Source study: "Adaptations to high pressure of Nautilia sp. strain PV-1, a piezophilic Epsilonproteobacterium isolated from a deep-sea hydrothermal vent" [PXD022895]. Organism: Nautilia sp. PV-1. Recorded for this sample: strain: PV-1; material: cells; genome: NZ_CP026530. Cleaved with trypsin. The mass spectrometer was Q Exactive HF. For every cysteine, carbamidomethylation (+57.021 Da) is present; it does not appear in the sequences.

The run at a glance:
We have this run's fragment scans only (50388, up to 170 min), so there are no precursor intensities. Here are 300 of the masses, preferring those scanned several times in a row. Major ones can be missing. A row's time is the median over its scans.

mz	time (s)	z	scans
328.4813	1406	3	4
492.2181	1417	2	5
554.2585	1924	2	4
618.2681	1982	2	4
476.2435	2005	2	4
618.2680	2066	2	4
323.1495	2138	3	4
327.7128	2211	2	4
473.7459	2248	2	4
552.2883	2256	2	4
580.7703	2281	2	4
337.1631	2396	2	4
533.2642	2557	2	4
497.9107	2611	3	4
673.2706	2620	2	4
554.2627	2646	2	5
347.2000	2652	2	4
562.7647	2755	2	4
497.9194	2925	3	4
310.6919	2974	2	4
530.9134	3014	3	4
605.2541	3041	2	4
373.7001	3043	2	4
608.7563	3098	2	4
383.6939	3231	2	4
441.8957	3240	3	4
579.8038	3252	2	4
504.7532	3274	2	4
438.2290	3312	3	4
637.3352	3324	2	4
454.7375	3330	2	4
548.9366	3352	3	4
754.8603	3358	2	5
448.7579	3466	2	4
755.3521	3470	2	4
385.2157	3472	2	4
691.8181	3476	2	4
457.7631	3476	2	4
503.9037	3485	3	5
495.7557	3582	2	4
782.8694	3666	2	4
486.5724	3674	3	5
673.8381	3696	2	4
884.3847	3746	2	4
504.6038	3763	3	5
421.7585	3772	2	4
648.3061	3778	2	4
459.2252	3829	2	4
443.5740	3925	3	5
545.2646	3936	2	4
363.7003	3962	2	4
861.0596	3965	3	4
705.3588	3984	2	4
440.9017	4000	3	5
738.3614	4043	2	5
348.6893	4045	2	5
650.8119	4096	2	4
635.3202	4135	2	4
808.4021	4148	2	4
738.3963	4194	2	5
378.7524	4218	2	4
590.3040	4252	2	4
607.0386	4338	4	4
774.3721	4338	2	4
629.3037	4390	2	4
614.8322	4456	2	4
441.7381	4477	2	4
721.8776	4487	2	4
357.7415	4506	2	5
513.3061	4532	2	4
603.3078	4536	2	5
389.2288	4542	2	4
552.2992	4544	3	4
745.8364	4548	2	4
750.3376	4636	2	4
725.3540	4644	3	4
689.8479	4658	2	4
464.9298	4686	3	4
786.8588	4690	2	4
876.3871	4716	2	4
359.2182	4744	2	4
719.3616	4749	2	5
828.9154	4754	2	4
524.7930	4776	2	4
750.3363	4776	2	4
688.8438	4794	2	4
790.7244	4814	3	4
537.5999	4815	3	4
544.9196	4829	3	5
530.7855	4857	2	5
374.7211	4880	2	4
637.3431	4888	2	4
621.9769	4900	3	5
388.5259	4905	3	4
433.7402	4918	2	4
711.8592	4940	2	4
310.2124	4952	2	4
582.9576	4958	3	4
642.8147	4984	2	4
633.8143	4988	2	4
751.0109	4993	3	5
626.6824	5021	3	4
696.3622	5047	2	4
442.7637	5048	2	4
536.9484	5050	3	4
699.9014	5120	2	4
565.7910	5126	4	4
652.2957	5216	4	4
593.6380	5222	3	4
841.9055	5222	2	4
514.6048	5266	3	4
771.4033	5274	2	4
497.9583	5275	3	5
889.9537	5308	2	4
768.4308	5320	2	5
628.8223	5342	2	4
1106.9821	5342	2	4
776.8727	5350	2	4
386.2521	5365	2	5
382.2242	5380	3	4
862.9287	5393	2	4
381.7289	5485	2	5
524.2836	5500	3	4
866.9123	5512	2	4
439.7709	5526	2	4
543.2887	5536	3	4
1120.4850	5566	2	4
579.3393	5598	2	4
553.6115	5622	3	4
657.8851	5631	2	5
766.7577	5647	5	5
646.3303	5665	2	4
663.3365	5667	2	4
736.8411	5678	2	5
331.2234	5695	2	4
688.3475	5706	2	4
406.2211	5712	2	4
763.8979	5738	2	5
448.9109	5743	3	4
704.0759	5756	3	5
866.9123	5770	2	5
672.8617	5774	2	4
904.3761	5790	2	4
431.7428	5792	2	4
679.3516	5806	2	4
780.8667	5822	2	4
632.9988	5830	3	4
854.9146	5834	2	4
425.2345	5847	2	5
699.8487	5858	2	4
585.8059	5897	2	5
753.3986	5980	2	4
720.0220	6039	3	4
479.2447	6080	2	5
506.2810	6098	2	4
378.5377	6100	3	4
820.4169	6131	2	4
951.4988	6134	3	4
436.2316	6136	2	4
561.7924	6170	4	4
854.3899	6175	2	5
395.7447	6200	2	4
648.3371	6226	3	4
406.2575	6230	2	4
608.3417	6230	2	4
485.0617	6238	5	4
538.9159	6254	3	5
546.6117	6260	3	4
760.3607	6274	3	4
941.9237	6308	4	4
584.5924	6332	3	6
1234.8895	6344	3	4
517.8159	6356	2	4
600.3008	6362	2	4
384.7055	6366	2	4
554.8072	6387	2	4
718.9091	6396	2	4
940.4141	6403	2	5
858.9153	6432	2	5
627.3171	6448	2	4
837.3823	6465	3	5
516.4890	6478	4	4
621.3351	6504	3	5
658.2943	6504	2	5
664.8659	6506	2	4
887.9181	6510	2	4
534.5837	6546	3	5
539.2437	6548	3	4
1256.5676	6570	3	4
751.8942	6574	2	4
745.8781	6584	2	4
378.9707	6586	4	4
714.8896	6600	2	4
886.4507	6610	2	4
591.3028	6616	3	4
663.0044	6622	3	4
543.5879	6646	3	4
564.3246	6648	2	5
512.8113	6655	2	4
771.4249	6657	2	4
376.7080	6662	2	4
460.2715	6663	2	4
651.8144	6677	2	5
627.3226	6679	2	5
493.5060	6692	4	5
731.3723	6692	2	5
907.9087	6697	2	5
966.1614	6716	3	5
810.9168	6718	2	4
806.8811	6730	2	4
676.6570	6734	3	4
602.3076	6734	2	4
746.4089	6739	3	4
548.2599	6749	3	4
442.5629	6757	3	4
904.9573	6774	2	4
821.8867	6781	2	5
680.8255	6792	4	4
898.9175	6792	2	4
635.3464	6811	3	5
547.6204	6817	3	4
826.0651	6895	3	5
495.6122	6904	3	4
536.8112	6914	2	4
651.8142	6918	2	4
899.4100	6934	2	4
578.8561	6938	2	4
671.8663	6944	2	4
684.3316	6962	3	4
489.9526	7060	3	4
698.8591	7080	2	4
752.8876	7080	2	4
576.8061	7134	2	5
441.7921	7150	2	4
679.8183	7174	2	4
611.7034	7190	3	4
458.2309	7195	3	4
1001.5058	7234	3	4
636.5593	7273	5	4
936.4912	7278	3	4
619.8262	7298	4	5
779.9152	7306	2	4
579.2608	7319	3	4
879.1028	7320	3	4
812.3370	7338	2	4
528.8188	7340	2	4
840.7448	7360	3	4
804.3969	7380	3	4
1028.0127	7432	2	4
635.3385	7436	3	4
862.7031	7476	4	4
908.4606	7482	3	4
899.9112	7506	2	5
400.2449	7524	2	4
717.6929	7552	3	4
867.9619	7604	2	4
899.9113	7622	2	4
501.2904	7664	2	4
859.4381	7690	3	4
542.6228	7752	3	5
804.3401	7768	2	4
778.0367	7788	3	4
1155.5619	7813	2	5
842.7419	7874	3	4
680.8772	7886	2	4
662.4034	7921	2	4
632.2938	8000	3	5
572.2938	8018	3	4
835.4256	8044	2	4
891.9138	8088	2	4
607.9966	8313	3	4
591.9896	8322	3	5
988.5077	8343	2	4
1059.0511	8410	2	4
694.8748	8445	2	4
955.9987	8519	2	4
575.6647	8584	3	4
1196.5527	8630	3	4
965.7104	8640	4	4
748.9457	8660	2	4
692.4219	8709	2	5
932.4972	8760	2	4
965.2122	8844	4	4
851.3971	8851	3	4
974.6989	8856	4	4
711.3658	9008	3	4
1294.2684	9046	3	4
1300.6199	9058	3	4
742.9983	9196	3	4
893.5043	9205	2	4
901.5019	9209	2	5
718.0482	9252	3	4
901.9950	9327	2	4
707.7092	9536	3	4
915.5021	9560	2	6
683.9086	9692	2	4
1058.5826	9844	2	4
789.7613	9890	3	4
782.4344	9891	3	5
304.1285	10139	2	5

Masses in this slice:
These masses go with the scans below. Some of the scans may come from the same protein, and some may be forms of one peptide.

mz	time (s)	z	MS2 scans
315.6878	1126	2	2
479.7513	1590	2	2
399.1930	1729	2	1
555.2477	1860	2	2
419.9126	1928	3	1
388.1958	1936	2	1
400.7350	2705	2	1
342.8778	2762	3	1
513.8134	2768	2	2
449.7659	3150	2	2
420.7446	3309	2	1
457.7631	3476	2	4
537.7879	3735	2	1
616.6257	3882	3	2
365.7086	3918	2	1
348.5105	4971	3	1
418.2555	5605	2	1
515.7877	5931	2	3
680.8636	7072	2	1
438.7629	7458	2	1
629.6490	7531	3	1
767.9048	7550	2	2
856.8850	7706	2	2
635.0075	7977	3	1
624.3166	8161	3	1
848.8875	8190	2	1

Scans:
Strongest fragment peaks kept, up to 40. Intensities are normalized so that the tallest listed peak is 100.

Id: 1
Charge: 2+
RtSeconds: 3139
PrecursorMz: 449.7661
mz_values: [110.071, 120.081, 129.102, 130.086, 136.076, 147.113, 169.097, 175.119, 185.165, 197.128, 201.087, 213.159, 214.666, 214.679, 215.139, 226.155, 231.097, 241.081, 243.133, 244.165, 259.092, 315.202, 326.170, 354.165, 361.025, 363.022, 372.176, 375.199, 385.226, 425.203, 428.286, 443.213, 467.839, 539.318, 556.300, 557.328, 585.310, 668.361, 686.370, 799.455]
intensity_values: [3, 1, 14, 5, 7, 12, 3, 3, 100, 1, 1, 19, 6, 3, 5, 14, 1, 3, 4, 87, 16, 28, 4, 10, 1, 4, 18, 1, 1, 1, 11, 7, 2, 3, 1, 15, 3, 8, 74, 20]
Likeliest peptide: VIEEIAPK (0.99)
From: Large ribosomal subunit protein bL17 (rplQ, B9L6T6, Nautilia profundicola)
Identified fragments: 129.102: y1-H2O, 130.086: y1-NH3, 147.113: y1, 169.097: AP internal, 185.165: a2, 213.159: b2, 215.139: IE-CO internal, 226.155: y2-H2O, 231.097: EE-CO internal, 241.081: EE-H2O internal, 243.133: IE internal, 244.165: y2, 259.092: EE internal, 315.202: y3, 354.165: IEE-H2O internal, 372.176: IEE internal, 428.286: y4, 443.213: EEIA internal, 539.318: y5-H2O, 557.328: y5, 668.361: y6-H2O, 686.370: y6, 799.455: y7

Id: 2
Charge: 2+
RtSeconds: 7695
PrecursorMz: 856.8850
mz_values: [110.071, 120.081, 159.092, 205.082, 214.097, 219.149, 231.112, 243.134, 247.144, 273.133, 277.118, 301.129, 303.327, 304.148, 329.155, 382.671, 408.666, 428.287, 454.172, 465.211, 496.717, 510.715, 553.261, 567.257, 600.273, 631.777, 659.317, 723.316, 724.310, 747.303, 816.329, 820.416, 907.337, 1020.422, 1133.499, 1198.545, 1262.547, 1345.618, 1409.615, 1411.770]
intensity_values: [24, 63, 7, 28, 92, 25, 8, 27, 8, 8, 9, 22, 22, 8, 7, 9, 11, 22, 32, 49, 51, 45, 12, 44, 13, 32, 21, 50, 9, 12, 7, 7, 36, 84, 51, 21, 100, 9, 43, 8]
Likeliest peptide: RGDAAEM[+15.9949]CIIEFVGE (0.99)
From: Large ribosomal subunit protein bL17 (rplQ, B9L6T6, Nautilia profundicola)
Identified fragments: 120.081: Imm-F, 205.082: y2, 219.149: FV-CO internal, 243.134: IE internal, 247.144: FV internal, 277.118: EF internal, 304.148: y3, 329.155: b3, 454.172: b8++, 510.715: b9++, 567.257: b10++, 600.273: b6, 631.777: b11++, 747.303: b7, 907.337: b8, 1020.422: b9, 1133.499: b10, 1198.545: b11-CH4SO, 1262.547: b11, 1345.618: b12-CH4SO, 1409.615: b12

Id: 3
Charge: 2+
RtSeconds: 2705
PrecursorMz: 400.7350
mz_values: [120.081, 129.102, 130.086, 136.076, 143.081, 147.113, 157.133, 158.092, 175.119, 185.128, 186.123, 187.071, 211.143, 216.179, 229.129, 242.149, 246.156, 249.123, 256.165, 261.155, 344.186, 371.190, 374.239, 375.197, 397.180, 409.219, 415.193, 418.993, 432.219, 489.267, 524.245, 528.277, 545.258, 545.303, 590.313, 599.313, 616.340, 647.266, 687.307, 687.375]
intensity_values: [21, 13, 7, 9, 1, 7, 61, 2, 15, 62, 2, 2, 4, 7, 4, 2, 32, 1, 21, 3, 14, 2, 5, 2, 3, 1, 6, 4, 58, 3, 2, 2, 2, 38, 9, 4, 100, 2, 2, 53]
Likeliest peptide: LAAIGEAR (0.99)
From: Peptide chain release factor 1 (prfA, B9L5Z9, Nautilia profundicola)
Identified fragments: 143.081: AA internal, 157.133: a2, 158.092: y1-NH3, 175.119: y1, 185.128: b2, 187.071: GE internal, 229.129: y2-NH3, 242.149: AIG internal, 246.156: y2, 256.165: b3, 371.190: AIGE internal, 375.197: y3, 415.193: y4-NH3, 432.219: y4, 528.277: y5-NH3, 545.303: y5, 599.313: y6-NH3, 616.340: y6, 687.375: y7

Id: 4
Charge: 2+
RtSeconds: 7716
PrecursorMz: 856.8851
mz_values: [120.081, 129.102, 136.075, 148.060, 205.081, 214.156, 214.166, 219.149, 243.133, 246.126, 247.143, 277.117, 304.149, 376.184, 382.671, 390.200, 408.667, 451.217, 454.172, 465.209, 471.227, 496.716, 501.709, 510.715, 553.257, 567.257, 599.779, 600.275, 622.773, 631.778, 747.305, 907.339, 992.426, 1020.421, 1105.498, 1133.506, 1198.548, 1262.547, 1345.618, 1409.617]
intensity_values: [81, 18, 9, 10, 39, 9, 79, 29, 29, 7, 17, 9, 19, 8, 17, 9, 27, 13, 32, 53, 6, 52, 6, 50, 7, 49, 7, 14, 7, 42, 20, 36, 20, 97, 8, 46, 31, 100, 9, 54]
The same precursor as scan 2 and at about the same time. The peaks in common include scan 2's b9++, b10, b10++, b11, b11++, b12, y2 and y3.
Likeliest peptide: RGDAAEM[+15.9949]CIIEFVGE (0.99)
From: Large ribosomal subunit protein bL17 (rplQ, B9L6T6, Nautilia profundicola)
Identified fragments: 120.081: Imm-F, 148.060: y1, 205.081: y2, 219.149: FV-CO internal, 243.133: IE internal, 247.143: FV internal, 277.117: EF internal, 304.149: y3, 376.184: EFV internal, 390.200: IEF internal, 451.217: y4, 454.172: b8++, 471.227: b5, 501.709: b9-H2O++, 510.715: b9++, 567.257: b10++, 600.275: b6, 622.773: b11-H2O++, 631.778: b11++, 747.305: b7, 907.339: b8, 992.426: a9, 1020.421: b9, 1133.506: b10, 1198.548: b11-CH4SO, 1262.547: b11, 1345.618: b12-CH4SO, 1409.617: b12

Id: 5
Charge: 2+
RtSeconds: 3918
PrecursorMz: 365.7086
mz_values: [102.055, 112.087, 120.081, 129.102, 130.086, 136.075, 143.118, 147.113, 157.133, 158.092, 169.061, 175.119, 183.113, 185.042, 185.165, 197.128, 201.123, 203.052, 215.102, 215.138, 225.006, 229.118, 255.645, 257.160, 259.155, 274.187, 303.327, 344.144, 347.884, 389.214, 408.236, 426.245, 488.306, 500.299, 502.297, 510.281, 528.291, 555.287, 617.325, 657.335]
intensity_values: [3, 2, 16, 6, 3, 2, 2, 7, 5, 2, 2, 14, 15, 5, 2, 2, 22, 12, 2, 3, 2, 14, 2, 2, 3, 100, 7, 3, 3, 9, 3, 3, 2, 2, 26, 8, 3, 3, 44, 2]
Likeliest peptide: none found

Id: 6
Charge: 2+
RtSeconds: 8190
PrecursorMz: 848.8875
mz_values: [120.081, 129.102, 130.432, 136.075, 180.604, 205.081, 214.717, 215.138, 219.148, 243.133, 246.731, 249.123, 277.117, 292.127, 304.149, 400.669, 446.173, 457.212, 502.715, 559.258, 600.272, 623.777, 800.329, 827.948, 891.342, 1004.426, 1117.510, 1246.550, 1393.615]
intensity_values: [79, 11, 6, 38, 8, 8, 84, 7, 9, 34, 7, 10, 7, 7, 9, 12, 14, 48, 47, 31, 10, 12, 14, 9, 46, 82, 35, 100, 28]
Relative to scan 2, this peptide measures about 15.99 Da lighter. Shared peaks include scan 2's b6, y2 and y3. Shifted by that mass, divided by the ion's charge: scan 2's b8 to 891.342, b8++ to 446.173, b9 to 1004.426, b9++ to 502.715, b10 to 1117.510.
Likeliest peptide: RGDAAEMCIIEFVGE (0.99)
From: Large ribosomal subunit protein bL17 (rplQ, B9L6T6, Nautilia profundicola)
Identified fragments: 120.081: Imm-F, 205.081: y2, 215.138: IE-CO internal, 243.133: IE internal, 249.123: EF-CO internal, 277.117: EF internal, 304.149: y3, 446.173: b8++, 502.715: b9++, 559.258: b10++, 600.272: b6, 623.777: b11++, 891.342: b8, 1004.426: b9, 1117.510: b10, 1246.550: b11, 1393.615: b12

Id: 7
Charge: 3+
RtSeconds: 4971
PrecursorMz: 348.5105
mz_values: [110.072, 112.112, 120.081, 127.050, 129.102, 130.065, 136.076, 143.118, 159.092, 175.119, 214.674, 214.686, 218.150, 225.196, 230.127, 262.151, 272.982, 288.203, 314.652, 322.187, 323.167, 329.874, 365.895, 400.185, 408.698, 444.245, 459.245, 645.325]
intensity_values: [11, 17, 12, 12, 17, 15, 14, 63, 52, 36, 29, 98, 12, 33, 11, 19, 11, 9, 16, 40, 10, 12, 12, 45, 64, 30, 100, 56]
Likeliest peptide: GGLGNWHFR (0.99)
From: GTPase Obg (obg, B9L605, Nautilia profundicola)
Identified fragments: 110.072: Imm-H, 120.081: Imm-F, 159.092: Imm-W, 175.119: y1, 230.127: y3++, 314.652: y4-NH3++, 322.187: y2, 323.167: y4++, 400.185: y6-NH3++, 408.698: y6++, 459.245: y3, 645.325: y4

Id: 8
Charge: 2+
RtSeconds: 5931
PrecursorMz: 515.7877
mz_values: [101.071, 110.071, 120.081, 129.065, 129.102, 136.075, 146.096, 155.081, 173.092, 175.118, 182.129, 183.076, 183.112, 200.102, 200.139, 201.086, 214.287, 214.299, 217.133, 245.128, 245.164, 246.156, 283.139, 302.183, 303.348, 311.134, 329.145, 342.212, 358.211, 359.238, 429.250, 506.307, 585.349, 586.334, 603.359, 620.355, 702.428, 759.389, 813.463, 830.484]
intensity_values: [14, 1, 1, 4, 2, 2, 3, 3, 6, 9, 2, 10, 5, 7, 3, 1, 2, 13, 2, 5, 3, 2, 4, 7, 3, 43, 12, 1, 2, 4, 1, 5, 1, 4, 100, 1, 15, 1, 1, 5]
Likeliest peptide: EAQVPFLAR (0.99)
From: Competence/damage-inducible domain protein (NAMH_0150, B9L7H9, Nautilia profundicola)
Identified fragments: 101.071: Imm-Q, 120.081: Imm-F, 173.092: a2, 175.118: y1, 183.076: b2-H2O, 200.102: AQ internal, 201.086: b2, 217.133: PF-CO internal, 245.128: PF internal, 246.156: y2, 302.183: y5++, 311.134: b3-H2O, 329.145: b3, 342.212: y3-NH3, 358.211: PFL internal, 359.238: y3, 429.250: PFLA internal, 506.307: y4, 586.334: y5-NH3, 603.359: y5, 702.428: y6, 813.463: y7-NH3, 830.484: y7

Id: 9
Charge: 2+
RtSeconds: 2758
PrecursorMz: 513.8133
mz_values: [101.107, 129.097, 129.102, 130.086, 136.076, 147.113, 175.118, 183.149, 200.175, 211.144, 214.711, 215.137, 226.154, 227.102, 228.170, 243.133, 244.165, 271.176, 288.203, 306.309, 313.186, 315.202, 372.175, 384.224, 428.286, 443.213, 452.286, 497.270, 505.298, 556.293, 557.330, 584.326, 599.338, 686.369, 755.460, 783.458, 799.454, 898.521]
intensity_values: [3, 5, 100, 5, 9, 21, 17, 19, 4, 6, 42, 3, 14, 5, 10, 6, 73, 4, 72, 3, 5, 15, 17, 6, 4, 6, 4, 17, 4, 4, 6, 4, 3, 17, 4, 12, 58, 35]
Relative to scan 1, the neutral mass is about 128.09 Da heavier. Recurring here: that scan's y1, y2, y3, y4, y5, y6 and y7.
Likeliest peptide: KVIEEIAPK (0.99)
From: Large ribosomal subunit protein bL17 (rplQ, B9L6T6, Nautilia profundicola)
Identified fragments: 101.107: a1, 129.102: y1-H2O, 130.086: y1-NH3, 147.113: y1, 200.175: a2, 211.144: b2-NH3, 215.137: IE-CO internal, 226.154: y2-H2O, 228.170: b2, 243.133: IE internal, 244.165: y2, 315.202: y3, 372.175: IEE internal, 428.286: y4, 443.213: EEIA internal, 452.286: b4-H2O, 505.298: p-NH3++, 557.330: y5, 599.338: b5, 686.369: y6, 755.460: a7, 783.458: b7, 799.454: y7, 898.521: y8

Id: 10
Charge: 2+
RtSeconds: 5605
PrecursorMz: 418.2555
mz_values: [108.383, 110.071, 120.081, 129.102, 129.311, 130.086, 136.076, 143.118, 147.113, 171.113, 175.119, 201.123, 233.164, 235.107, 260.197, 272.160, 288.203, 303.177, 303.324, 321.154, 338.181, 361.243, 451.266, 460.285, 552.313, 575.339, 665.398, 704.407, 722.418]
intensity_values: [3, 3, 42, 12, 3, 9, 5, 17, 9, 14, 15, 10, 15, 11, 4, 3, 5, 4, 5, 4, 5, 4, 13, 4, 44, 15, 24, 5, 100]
Likeliest peptide: IGLTLYR (0.99)
From: Peptide chain release factor 1 (prfA, B9L5Z9, Nautilia profundicola)
Identified fragments: 136.076: Imm-Y, 143.118: a2, 171.113: b2, 175.119: y1, 272.160: GLT internal, 321.154: y2-NH3, 338.181: y2, 451.266: y3, 552.313: y4, 665.398: y5, 704.407: y6-H2O, 722.418: y6

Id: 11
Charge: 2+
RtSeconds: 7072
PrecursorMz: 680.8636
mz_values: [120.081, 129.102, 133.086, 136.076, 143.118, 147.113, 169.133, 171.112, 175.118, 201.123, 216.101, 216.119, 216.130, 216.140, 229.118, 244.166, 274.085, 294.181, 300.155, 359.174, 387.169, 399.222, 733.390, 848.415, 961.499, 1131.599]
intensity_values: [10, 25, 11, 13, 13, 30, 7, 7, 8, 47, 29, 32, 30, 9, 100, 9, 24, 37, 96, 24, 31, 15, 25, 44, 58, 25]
Likeliest peptide: VEAVIDGMVEAVK picked at isotope +1 (0.99)
From: Hydrogenase-4 component I (NAMH_0632, B9L8U0, Nautilia profundicola)
Identified fragments: 129.102: y1-H2O, 143.118: AV-CO internal, 147.113: y1, 171.112: AV internal, 201.123: a2, 229.118: b2, 300.155: b3, 399.222: b4, 733.390: y7, 848.415: y8, 961.499: y9, 1131.599: y11

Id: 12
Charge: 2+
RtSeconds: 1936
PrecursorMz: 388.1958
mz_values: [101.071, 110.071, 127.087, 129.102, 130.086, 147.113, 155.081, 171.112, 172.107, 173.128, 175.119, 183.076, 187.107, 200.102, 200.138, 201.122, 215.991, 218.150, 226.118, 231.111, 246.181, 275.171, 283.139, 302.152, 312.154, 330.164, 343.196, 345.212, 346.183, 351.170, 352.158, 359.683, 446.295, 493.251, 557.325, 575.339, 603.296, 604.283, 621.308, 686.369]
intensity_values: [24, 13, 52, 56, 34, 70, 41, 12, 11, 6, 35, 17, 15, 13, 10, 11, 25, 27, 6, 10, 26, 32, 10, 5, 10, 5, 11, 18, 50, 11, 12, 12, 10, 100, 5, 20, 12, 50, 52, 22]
Likeliest peptide: GPQFGNR (0.90)
From: Large ribosomal subunit protein bL28 (rpmB, B9L6I1, Nautilia profundicola)
Identified fragments: 101.071: Imm-Q, 127.087: a2, 155.081: b2, 175.119: y1, 226.118: PQ internal, 283.139: b3, 346.183: y3, 351.170: y6-NH3++, 359.683: y6++, 493.251: y4, 604.283: y5-NH3, 621.308: y5

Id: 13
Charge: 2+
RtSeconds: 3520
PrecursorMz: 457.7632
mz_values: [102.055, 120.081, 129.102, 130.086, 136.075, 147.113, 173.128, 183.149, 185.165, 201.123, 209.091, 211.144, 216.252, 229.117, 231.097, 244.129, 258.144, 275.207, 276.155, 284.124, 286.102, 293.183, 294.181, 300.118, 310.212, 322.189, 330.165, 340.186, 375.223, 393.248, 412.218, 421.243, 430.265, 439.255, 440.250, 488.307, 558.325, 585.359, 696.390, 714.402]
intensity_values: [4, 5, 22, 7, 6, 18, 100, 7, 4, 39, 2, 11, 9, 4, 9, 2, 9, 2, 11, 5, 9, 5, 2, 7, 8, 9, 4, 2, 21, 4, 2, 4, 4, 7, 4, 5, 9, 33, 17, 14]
Likeliest peptide: SLEPIVEK (0.99)
From: Peptide chain release factor 1 (prfA, B9L5Z9, Nautilia profundicola)
Identified fragments: 102.055: Imm-E, 129.102: y1-H2O, 130.086: y1-NH3, 147.113: y1, 173.128: a2, 183.149: PI-CO internal, 201.123: b2, 211.144: PI internal, 229.117: VE internal, 258.144: y2-H2O, 276.155: y2, 293.183: y5++, 310.212: PIV internal, 330.165: b3, 340.186: LEP internal, 375.223: y3, 439.255: EPIV internal, 488.307: y4, 585.359: y5, 696.390: y6-H2O, 714.402: y6

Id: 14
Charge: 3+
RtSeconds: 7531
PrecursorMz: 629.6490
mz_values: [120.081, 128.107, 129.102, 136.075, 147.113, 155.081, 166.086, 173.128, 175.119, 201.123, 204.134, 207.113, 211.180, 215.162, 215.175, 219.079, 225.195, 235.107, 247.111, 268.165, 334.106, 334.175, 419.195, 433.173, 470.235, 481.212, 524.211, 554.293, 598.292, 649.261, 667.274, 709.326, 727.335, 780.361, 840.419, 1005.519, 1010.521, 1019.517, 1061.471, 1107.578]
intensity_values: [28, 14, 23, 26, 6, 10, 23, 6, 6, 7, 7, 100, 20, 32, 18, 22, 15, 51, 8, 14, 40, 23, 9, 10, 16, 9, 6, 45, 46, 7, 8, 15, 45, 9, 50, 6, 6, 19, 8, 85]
Likeliest peptide: SFVM[+15.9949]ADIPGIIEGAHEGK (0.99)
From: GTPase Obg (obg, B9L605, Nautilia profundicola)
Identified fragments: 120.081: Imm-F, 129.102: y1-H2O, 147.113: y1, 155.081: PG internal, 204.134: y2, 207.113: a2, 219.079: M[+15.9949]A internal, 235.107: b2, 247.111: VM[+15.9949] internal, 268.165: IPG internal, 334.106: M[+15.9949]AD internal, 334.175: b3, 433.173: VM[+15.9949]AD internal, 470.235: y4, 481.212: b4, 554.293: y11++, 598.292: y6, 649.261: b6-H2O, 667.274: b6, 709.326: y7-H2O, 727.335: y7, 780.361: b7, 840.419: y8, 1010.521: y10, 1107.578: y11

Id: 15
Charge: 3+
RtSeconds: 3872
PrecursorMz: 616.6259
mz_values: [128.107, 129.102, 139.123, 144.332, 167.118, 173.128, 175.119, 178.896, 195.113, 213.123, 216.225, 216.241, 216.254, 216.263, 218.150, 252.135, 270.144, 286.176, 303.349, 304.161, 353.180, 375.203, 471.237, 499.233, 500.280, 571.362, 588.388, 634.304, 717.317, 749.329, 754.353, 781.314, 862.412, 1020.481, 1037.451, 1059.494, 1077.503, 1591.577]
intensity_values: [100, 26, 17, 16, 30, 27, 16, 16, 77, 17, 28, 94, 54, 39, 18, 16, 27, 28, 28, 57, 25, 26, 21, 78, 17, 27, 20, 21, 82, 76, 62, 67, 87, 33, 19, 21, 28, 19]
Likeliest peptide: M[+15.9949]THIPTGITVSM[+15.9949]QDER (0.90)
From: Peptide chain release factor 1 (prfA, B9L5Z9, Nautilia profundicola)
Identified fragments: 175.119: y1, 304.161: y2, 471.237: a4, 499.233: b4, 717.317: y6-CH4SO, 754.353: b7, 781.314: y6

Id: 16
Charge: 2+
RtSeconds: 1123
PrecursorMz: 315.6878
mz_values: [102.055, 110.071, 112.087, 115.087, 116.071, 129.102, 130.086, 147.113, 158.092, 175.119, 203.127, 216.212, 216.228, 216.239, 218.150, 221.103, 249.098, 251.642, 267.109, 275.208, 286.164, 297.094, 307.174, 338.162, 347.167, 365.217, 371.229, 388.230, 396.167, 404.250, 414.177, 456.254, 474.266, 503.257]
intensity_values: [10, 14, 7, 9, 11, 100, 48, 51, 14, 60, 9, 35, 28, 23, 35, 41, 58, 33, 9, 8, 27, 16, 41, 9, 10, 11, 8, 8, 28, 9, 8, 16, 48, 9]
Likeliest peptide: unidentified

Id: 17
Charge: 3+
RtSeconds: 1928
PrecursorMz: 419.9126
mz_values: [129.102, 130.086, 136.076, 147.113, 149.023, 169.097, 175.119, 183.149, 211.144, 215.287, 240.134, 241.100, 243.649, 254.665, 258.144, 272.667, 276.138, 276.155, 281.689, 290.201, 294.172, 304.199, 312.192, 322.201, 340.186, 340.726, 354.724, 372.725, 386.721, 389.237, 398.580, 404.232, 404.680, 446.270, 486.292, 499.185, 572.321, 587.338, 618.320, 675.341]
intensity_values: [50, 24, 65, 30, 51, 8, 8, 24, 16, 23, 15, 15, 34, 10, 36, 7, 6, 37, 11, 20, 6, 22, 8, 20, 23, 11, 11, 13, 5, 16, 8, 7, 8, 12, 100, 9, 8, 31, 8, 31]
Likeliest peptide: MKKPSVTPIEK (0.99)
From: PAS (NAMH_0538, B9L8J6, Nautilia profundicola)
Identified fragments: 129.102: y1-H2O, 130.086: y1-NH3, 147.113: y1, 243.649: y4++, 258.144: y2-H2O, 276.155: y2, 294.172: y5++, 312.192: TPI internal, 340.186: PIE internal, 386.721: b7++, 389.237: y3, 486.292: y4, 572.321: b5, 587.338: y5

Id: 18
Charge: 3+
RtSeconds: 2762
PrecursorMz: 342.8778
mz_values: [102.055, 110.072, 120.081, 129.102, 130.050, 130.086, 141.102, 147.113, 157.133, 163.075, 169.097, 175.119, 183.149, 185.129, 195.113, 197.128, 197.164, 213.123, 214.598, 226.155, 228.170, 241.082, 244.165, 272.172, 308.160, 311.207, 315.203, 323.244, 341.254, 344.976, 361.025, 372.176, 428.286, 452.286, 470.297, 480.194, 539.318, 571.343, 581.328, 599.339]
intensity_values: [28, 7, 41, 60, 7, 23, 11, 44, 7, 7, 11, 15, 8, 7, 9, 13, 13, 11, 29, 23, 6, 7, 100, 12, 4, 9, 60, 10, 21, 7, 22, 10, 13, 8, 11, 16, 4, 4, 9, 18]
The same neutral mass as scan 9, at another charge and at about the same time. Shared peaks include scan 9's b2, b5, y1, y2, y3 and y4.
Likeliest peptide: KVIEEIAPK (0.99)
From: Large ribosomal subunit protein bL17 (rplQ, B9L6T6, Nautilia profundicola)
Identified fragments: 102.055: Imm-E, 129.102: y1-H2O, 130.086: y1-NH3, 141.102: AP-CO internal, 147.113: y1, 157.133: IA-CO internal, 169.097: AP internal, 185.129: IA internal, 226.155: y2-H2O, 228.170: b2, 244.165: y2, 315.203: y3, 323.244: b3-H2O, 341.254: b3, 372.176: IEE internal, 428.286: y4, 452.286: b4-H2O, 470.297: b4, 539.318: y5-H2O, 571.343: a5, 581.328: b5-H2O, 599.339: b5

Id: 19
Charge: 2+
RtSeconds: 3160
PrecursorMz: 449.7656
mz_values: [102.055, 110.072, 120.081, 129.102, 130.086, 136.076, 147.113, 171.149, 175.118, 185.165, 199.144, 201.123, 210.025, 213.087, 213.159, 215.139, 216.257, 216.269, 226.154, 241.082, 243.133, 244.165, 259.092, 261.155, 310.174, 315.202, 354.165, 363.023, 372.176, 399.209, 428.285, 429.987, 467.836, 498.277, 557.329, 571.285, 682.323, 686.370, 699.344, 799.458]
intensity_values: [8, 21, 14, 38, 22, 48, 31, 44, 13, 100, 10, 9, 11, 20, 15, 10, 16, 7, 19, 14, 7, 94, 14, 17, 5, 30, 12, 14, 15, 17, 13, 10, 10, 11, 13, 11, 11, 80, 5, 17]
Same precursor as scan 1 and at about the same time. Recurring here: scan 1's b2, y1, y2, y3, y4, y5, y6 and y7.
Likeliest peptide: VIEEIAPK (0.99)
From: Large ribosomal subunit protein bL17 (rplQ, B9L6T6, Nautilia profundicola)
Identified fragments: 102.055: Imm-E, 129.102: y1-H2O, 130.086: y1-NH3, 147.113: y1, 185.165: a2, 213.159: b2, 215.139: IE-CO internal, 226.154: y2-H2O, 241.082: EE-H2O internal, 243.133: IE internal, 244.165: y2, 259.092: EE internal, 315.202: y3, 354.165: IEE-H2O internal, 372.176: IEE internal, 428.285: y4, 557.329: y5, 686.370: y6, 799.458: y7

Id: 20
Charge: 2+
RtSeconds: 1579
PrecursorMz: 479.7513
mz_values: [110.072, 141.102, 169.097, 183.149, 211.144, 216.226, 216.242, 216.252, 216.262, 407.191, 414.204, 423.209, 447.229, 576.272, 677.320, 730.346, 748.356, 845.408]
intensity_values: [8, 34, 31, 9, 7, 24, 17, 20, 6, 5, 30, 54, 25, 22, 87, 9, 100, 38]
Likeliest peptide: IPATESQGR (0.99)
From: Peptide chain release factor 1 (prfA, B9L5Z9, Nautilia profundicola)
Identified fragments: 141.102: PA-CO internal, 169.097: PA internal, 183.149: a2, 211.144: b2, 414.204: y8-H2O++, 423.209: y8++, 447.229: y4, 576.272: y5, 677.320: y6, 730.346: y7-H2O, 748.356: y7, 845.408: y8

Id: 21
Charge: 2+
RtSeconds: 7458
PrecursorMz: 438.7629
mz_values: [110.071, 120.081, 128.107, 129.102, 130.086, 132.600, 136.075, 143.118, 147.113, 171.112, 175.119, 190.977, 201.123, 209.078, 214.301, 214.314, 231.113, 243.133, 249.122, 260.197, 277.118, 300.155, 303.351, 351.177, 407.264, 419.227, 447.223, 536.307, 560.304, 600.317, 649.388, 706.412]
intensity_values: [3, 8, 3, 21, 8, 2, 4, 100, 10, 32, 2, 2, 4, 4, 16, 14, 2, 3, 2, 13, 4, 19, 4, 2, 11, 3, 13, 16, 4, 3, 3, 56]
Likeliest peptide: GLGIEFLK (0.99)
From: GTPase Obg (obg, B9L605, Nautilia profundicola)
Identified fragments: 120.081: Imm-F, 129.102: y1-H2O, 130.086: y1-NH3, 143.118: a2, 147.113: y1, 171.112: b2, 243.133: IE internal, 249.122: EF-CO internal, 260.197: y2, 277.118: EF internal, 300.155: GIE internal, 407.264: y3, 447.223: GIEF internal, 536.307: y4, 649.388: y5, 706.412: y6

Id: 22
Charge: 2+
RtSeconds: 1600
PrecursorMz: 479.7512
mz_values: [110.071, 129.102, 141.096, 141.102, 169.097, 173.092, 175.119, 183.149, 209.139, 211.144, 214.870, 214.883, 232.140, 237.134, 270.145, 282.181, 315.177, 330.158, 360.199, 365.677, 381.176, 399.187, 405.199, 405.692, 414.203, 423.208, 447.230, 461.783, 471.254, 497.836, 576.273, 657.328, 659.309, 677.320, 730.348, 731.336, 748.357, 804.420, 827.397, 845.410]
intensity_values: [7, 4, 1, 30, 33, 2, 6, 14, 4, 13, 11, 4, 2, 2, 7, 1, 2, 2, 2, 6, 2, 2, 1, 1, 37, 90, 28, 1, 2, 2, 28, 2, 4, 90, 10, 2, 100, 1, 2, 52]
Same precursor as scan 20 and at about the same time. Recurring here: that scan's b2, y4, y5, y6, y7, y8 and y8++.
Likeliest peptide: IPATESQGR (0.99)
From: Peptide chain release factor 1 (prfA, B9L5Z9, Nautilia profundicola)
Identified fragments: 141.102: PA-CO internal, 169.097: PA internal, 173.092: AT internal, 175.119: y1, 183.149: a2, 211.144: b2, 232.140: y2, 270.145: PAT internal, 282.181: b3, 330.158: y6-H2O++, 360.199: y3, 365.677: y7-H2O++, 399.187: PATE internal, 414.203: y8-H2O++, 423.208: y8++, 447.230: y4, 576.273: y5, 659.309: y6-H2O, 677.320: y6, 730.348: y7-H2O, 731.336: y7-NH3, 748.357: y7, 827.397: y8-H2O, 845.410: y8

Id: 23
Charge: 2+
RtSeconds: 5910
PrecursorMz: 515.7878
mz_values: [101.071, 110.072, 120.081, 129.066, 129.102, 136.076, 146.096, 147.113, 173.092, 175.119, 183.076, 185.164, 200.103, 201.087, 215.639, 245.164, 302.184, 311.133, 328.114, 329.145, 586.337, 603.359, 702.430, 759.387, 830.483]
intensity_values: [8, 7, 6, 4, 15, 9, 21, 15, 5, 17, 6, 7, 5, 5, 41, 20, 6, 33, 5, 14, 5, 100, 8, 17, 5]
The same precursor as scan 8 and at about the same time. Shared peaks include that scan's b2, b3, y1, y5, y5++, y6 and y7.
Likeliest peptide: EAQVPFLAR (0.98)
From: Competence/damage-inducible domain protein (NAMH_0150, B9L7H9, Nautilia profundicola)
Identified fragments: 101.071: Imm-Q, 120.081: Imm-F, 173.092: a2, 175.119: y1, 183.076: b2-H2O, 200.103: AQ internal, 201.087: b2, 302.184: y5++, 311.133: b3-H2O, 329.145: b3, 586.337: y5-NH3, 603.359: y5, 702.430: y6, 830.483: y7

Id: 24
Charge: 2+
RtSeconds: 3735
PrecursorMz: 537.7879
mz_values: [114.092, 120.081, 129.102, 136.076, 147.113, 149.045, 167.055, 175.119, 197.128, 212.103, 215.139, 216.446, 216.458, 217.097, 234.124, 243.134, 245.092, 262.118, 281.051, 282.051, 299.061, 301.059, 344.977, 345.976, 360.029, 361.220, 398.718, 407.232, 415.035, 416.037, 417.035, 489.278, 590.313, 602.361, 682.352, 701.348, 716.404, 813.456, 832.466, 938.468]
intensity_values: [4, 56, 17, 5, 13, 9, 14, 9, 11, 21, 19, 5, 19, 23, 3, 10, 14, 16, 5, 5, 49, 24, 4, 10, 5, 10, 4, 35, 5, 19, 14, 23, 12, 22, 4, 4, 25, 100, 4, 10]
Likeliest peptide: FNPNIQSVR (0.99)
From: Large ribosomal subunit protein bL28 (rpmB, B9L6I1, Nautilia profundicola)
Identified fragments: 120.081: Imm-F, 175.119: y1, 212.103: NP internal, 234.124: a2, 245.092: b2-NH3, 262.118: b2, 361.220: y3, 398.718: y7-NH3++, 407.232: y7++, 489.278: y4, 602.361: y5, 716.404: y6, 813.456: y7

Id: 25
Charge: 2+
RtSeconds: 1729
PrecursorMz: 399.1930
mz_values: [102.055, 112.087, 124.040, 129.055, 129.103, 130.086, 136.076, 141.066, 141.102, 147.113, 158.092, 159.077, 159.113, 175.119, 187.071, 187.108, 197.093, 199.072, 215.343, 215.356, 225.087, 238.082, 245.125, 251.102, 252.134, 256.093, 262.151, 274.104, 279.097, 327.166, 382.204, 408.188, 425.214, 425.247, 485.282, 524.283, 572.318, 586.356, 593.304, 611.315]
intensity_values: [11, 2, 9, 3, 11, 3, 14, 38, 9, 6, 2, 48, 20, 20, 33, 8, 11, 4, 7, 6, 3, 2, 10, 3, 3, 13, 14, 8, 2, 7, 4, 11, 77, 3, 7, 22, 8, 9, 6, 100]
Likeliest peptide: GESVYSR (0.99)
From: Peptide chain release factor 1 (prfA, B9L5Z9, Nautilia profundicola)
Identified fragments: 102.055: Imm-E, 112.087: Imm-R-NH3, 136.076: Imm-Y, 158.092: y1-NH3, 159.077: a2, 159.113: SV-CO internal, 175.119: y1, 187.071: b2, 187.108: SV internal, 245.125: y2-NH3, 251.102: YS internal, 256.093: b3-H2O, 262.151: y2, 274.104: b3, 408.188: y3-NH3, 425.214: y3, 524.283: y4, 593.304: y5-H2O, 611.315: y5

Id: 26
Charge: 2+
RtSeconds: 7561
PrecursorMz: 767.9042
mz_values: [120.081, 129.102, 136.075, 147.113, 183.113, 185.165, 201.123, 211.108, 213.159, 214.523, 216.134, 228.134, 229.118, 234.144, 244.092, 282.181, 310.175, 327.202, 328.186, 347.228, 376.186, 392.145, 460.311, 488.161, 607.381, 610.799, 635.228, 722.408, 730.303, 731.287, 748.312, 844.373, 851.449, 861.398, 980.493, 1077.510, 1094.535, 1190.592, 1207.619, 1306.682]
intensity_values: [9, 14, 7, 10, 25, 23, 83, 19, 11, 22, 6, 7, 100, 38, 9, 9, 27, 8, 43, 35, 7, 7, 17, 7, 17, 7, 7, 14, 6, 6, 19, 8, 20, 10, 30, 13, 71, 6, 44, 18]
Likeliest peptide: EVVLNEEDFIISK (0.99)
From: PAS (NAMH_0538, B9L8J6, Nautilia profundicola)
Identified fragments: 120.081: Imm-F, 129.102: y1-H2O, 147.113: y1, 185.165: VL-CO internal, 201.123: a2, 211.108: b2-H2O, 213.159: VL internal, 216.134: y2-H2O, 228.134: LN internal, 229.118: b2, 234.144: y2, 244.092: NE internal, 310.175: b3-H2O, 327.202: VLN internal, 328.186: b3, 347.228: y3, 376.186: DFI internal, 392.145: EDF internal, 460.311: y4, 488.161: NEED internal, 607.381: y5, 722.408: y6, 851.449: y7, 980.493: y8, 1077.510: y9-NH3, 1094.535: y9, 1190.592: y10-NH3, 1207.619: y10, 1306.682: y11

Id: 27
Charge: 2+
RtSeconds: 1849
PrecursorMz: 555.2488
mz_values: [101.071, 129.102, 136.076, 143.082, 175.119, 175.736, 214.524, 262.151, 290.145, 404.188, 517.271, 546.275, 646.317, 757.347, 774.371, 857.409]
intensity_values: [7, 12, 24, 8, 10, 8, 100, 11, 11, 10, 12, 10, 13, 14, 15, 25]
Likeliest peptide: ETM[+15.9949]QSLNDR (0.80); M[+15.9949]AMQNLNDR picked at isotope +1 (0.05)
The evidence is split between these peptides.
Identified fragments for the first candidate: 101.071: Imm-Q, 175.119: y1, 290.145: y2, 404.188: y3, 517.271: y4

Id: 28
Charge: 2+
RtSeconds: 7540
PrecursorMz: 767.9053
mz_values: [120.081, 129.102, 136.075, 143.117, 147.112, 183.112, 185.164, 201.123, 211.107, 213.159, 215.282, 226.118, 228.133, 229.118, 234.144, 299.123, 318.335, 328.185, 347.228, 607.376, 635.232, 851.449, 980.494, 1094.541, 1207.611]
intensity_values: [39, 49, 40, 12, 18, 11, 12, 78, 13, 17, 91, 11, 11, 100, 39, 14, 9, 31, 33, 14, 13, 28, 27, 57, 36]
Same precursor as scan 26 and at about the same time. Recurring here: scan 26's y1, y2, y3, y5, y7, y8, y9 and y10.
Likeliest peptide: EVVLNEEDFIISK (0.99)
From: PAS (NAMH_0538, B9L8J6, Nautilia profundicola)
Identified fragments: 120.081: Imm-F, 129.102: y1-H2O, 147.112: y1, 185.164: VL-CO internal, 201.123: a2, 211.107: b2-H2O, 213.159: VL internal, 228.133: LN internal, 229.118: b2, 234.144: y2, 328.185: b3, 347.228: y3, 607.376: y5, 851.449: y7, 980.494: y8, 1094.541: y9, 1207.611: y10

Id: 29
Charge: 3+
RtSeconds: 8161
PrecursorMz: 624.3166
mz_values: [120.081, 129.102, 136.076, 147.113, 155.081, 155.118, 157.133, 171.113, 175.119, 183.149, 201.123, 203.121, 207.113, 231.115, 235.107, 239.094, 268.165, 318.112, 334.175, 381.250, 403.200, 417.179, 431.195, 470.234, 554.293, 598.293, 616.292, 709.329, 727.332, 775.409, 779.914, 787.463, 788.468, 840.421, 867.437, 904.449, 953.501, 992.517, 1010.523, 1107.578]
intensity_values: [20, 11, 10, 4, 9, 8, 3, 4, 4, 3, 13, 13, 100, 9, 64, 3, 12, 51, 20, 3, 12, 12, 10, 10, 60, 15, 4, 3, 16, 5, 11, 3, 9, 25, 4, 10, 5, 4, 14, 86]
Compared with scan 14, this peptide measures about 16.00 Da lighter. Recurring here: scan 14's y1, y4, y6, y7, y8, y10, y11 and y11++.
Likeliest peptide: SFVMADIPGIIEGAHEGK (0.99)
From: GTPase Obg (obg, B9L605, Nautilia profundicola)
Identified fragments: 120.081: Imm-F, 129.102: y1-H2O, 147.113: y1, 155.081: PG internal, 171.113: GI internal, 203.121: VM-CO internal, 207.113: a2, 231.115: VM internal, 235.107: b2, 268.165: IPG internal, 318.112: MAD internal, 334.175: b3, 381.250: IPGI internal, 417.179: VMAD internal, 431.195: MADI internal, 470.234: y4, 554.293: y11++, 598.293: y6, 709.329: y7-H2O, 727.332: y7, 840.421: y8, 953.501: y9, 992.517: y10-H2O, 1010.523: y10, 1107.578: y11

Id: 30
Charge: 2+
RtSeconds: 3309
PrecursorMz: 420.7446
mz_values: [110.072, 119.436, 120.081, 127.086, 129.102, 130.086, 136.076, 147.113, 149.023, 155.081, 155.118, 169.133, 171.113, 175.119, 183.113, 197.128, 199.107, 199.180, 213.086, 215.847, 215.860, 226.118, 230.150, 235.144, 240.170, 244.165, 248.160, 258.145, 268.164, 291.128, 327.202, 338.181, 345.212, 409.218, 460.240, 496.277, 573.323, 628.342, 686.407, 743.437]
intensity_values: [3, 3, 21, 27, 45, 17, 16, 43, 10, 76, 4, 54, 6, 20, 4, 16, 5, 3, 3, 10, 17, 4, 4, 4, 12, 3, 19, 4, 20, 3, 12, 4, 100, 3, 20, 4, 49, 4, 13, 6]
Likeliest peptide: no confident match

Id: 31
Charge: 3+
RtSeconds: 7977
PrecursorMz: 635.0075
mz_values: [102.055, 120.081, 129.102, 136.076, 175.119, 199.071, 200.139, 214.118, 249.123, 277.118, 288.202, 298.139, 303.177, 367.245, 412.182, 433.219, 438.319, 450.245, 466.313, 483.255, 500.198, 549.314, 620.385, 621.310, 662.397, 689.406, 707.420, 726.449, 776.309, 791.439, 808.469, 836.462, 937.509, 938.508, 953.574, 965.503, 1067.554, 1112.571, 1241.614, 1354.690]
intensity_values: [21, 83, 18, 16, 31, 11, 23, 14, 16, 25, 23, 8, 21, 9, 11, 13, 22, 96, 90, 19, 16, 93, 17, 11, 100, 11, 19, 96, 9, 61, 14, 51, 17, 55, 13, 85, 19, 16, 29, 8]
Likeliest peptide: RPLVPGSEEFELVFQR (0.99)
From: Competence/damage-inducible domain protein (NAMH_0150, B9L7H9, Nautilia profundicola)
Identified fragments: 102.055: Imm-E, 120.081: Imm-F, 175.119: y1, 249.123: EF-CO internal, 277.118: EF internal, 303.177: y2, 367.245: b3, 433.219: y3-NH3, 438.319: a4, 450.245: y3, 466.313: b4, 483.255: b9++, 500.198: PGSEE internal, 549.314: y4, 620.385: b6, 621.310: b11++, 662.397: y5, 689.406: b7-H2O, 707.420: b7, 791.439: y6, 808.469: a8, 836.462: b8, 937.509: a9, 938.508: y7, 965.503: b9, 1067.554: y8, 1112.571: b10, 1241.614: b11, 1354.690: b12

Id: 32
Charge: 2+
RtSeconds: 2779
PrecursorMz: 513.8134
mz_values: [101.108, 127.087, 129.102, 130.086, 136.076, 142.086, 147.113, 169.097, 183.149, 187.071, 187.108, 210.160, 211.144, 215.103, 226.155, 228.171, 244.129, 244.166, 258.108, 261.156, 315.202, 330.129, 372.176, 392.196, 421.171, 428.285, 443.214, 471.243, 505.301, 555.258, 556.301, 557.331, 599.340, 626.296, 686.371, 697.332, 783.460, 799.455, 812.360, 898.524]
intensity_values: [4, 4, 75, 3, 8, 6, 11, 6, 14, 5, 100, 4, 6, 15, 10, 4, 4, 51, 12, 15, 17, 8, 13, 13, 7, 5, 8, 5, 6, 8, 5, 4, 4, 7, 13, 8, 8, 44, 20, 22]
Same precursor as scan 9 and at about the same time. Shared peaks include scan 9's y1, y2, y3, y4, y5, y6, y7 and y8.
Likeliest peptide: KVIEEIAPK (0.99)
From: Large ribosomal subunit protein bL17 (rplQ, B9L6T6, Nautilia profundicola)
Identified fragments: 101.108: a1, 129.102: y1-H2O, 130.086: y1-NH3, 147.113: y1, 210.160: b2-H2O, 211.144: b2-NH3, 226.155: y2-H2O, 228.171: b2, 244.166: y2, 315.202: y3, 372.176: IEE internal, 428.285: y4, 443.214: EEIA internal, 471.243: VIEE internal, 505.301: p-NH3++, 557.331: y5, 599.340: b5, 686.371: y6, 783.460: b7, 799.455: y7, 898.524: y8

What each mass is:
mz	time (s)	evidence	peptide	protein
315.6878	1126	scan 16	unknown	-
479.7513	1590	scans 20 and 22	IPATESQGR	prfA
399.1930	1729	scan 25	GESVYSR	prfA
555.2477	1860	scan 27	ETM[+15.9949]QSLNDR (uncertain)	-
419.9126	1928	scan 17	MKKPSVTPIEK	PAS (B9L8J6)
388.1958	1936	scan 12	GPQFGNR	rpmB
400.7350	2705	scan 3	LAAIGEAR	prfA
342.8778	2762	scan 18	KVIEEIAPK	rplQ
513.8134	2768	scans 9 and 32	KVIEEIAPK	rplQ
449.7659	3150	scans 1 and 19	VIEEIAPK	rplQ
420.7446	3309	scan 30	unknown	-
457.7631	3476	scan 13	SLEPIVEK	prfA
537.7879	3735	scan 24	FNPNIQSVR	rpmB
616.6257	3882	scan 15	M[+15.9949]THIPTGITVSM[+15.9949]QDER	prfA
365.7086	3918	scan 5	unknown	-
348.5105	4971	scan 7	GGLGNWHFR	obg
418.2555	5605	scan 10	IGLTLYR	prfA
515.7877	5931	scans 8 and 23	EAQVPFLAR	Competence/damage-inducible domain protein (B9L7H9)
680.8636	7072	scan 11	VEAVIDGMVEAVK picked at isotope +1	Hydrogenase-4 component I (B9L8U0)
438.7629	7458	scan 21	GLGIEFLK	obg
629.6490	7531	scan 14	SFVM[+15.9949]ADIPGIIEGAHEGK	obg
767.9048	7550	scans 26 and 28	EVVLNEEDFIISK	PAS (B9L8J6)
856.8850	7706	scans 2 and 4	RGDAAEM[+15.9949]CIIEFVGE	rplQ
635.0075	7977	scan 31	RPLVPGSEEFELVFQR	Competence/damage-inducible domain protein (B9L7H9)
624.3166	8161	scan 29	SFVMADIPGIIEGAHEGK	obg
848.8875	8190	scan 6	RGDAAEMCIIEFVGE	rplQ

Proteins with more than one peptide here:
- Scans 1, 2, 4, 6, 9, 18, 19 and 32: 3 peptides of Large ribosomal subunit protein bL17 (rplQ, B9L6T6, Nautilia profundicola). These scans cover residues 82-90 and 108-122 of its 122 residues.
- Scans 3, 10, 13, 15, 20, 22 and 25: 6 peptides of Peptide chain release factor 1 (prfA, B9L5Z9, Nautilia profundicola). These scans cover residues 41-48, 165-171, 184-192, 242-257, 283-290 and 318-324 of its 355 residues.
- Scans 7, 14, 21 and 29: 3 peptides of GTPase Obg (obg, B9L605, Nautilia profundicola). These scans cover residues 122-130 and 207-232 of its 357 residues.
- Scans 8, 23 and 31: 2 peptides of Competence/damage-inducible domain protein (NAMH_0150, B9L7H9, Nautilia profundicola). These scans cover residues 5-13 and 158-173 of its 185 residues.
- Scans 12 and 24: 2 peptides of Large ribosomal subunit protein bL28 (rpmB, B9L6I1, Nautilia profundicola). These scans cover residues 11-17 and 29-37 of its 61 residues.
- Scans 17, 26 and 28: 2 peptides of PAS (NAMH_0538, B9L8J6, Nautilia profundicola). These scans cover residues 1-24 of its 177 residues.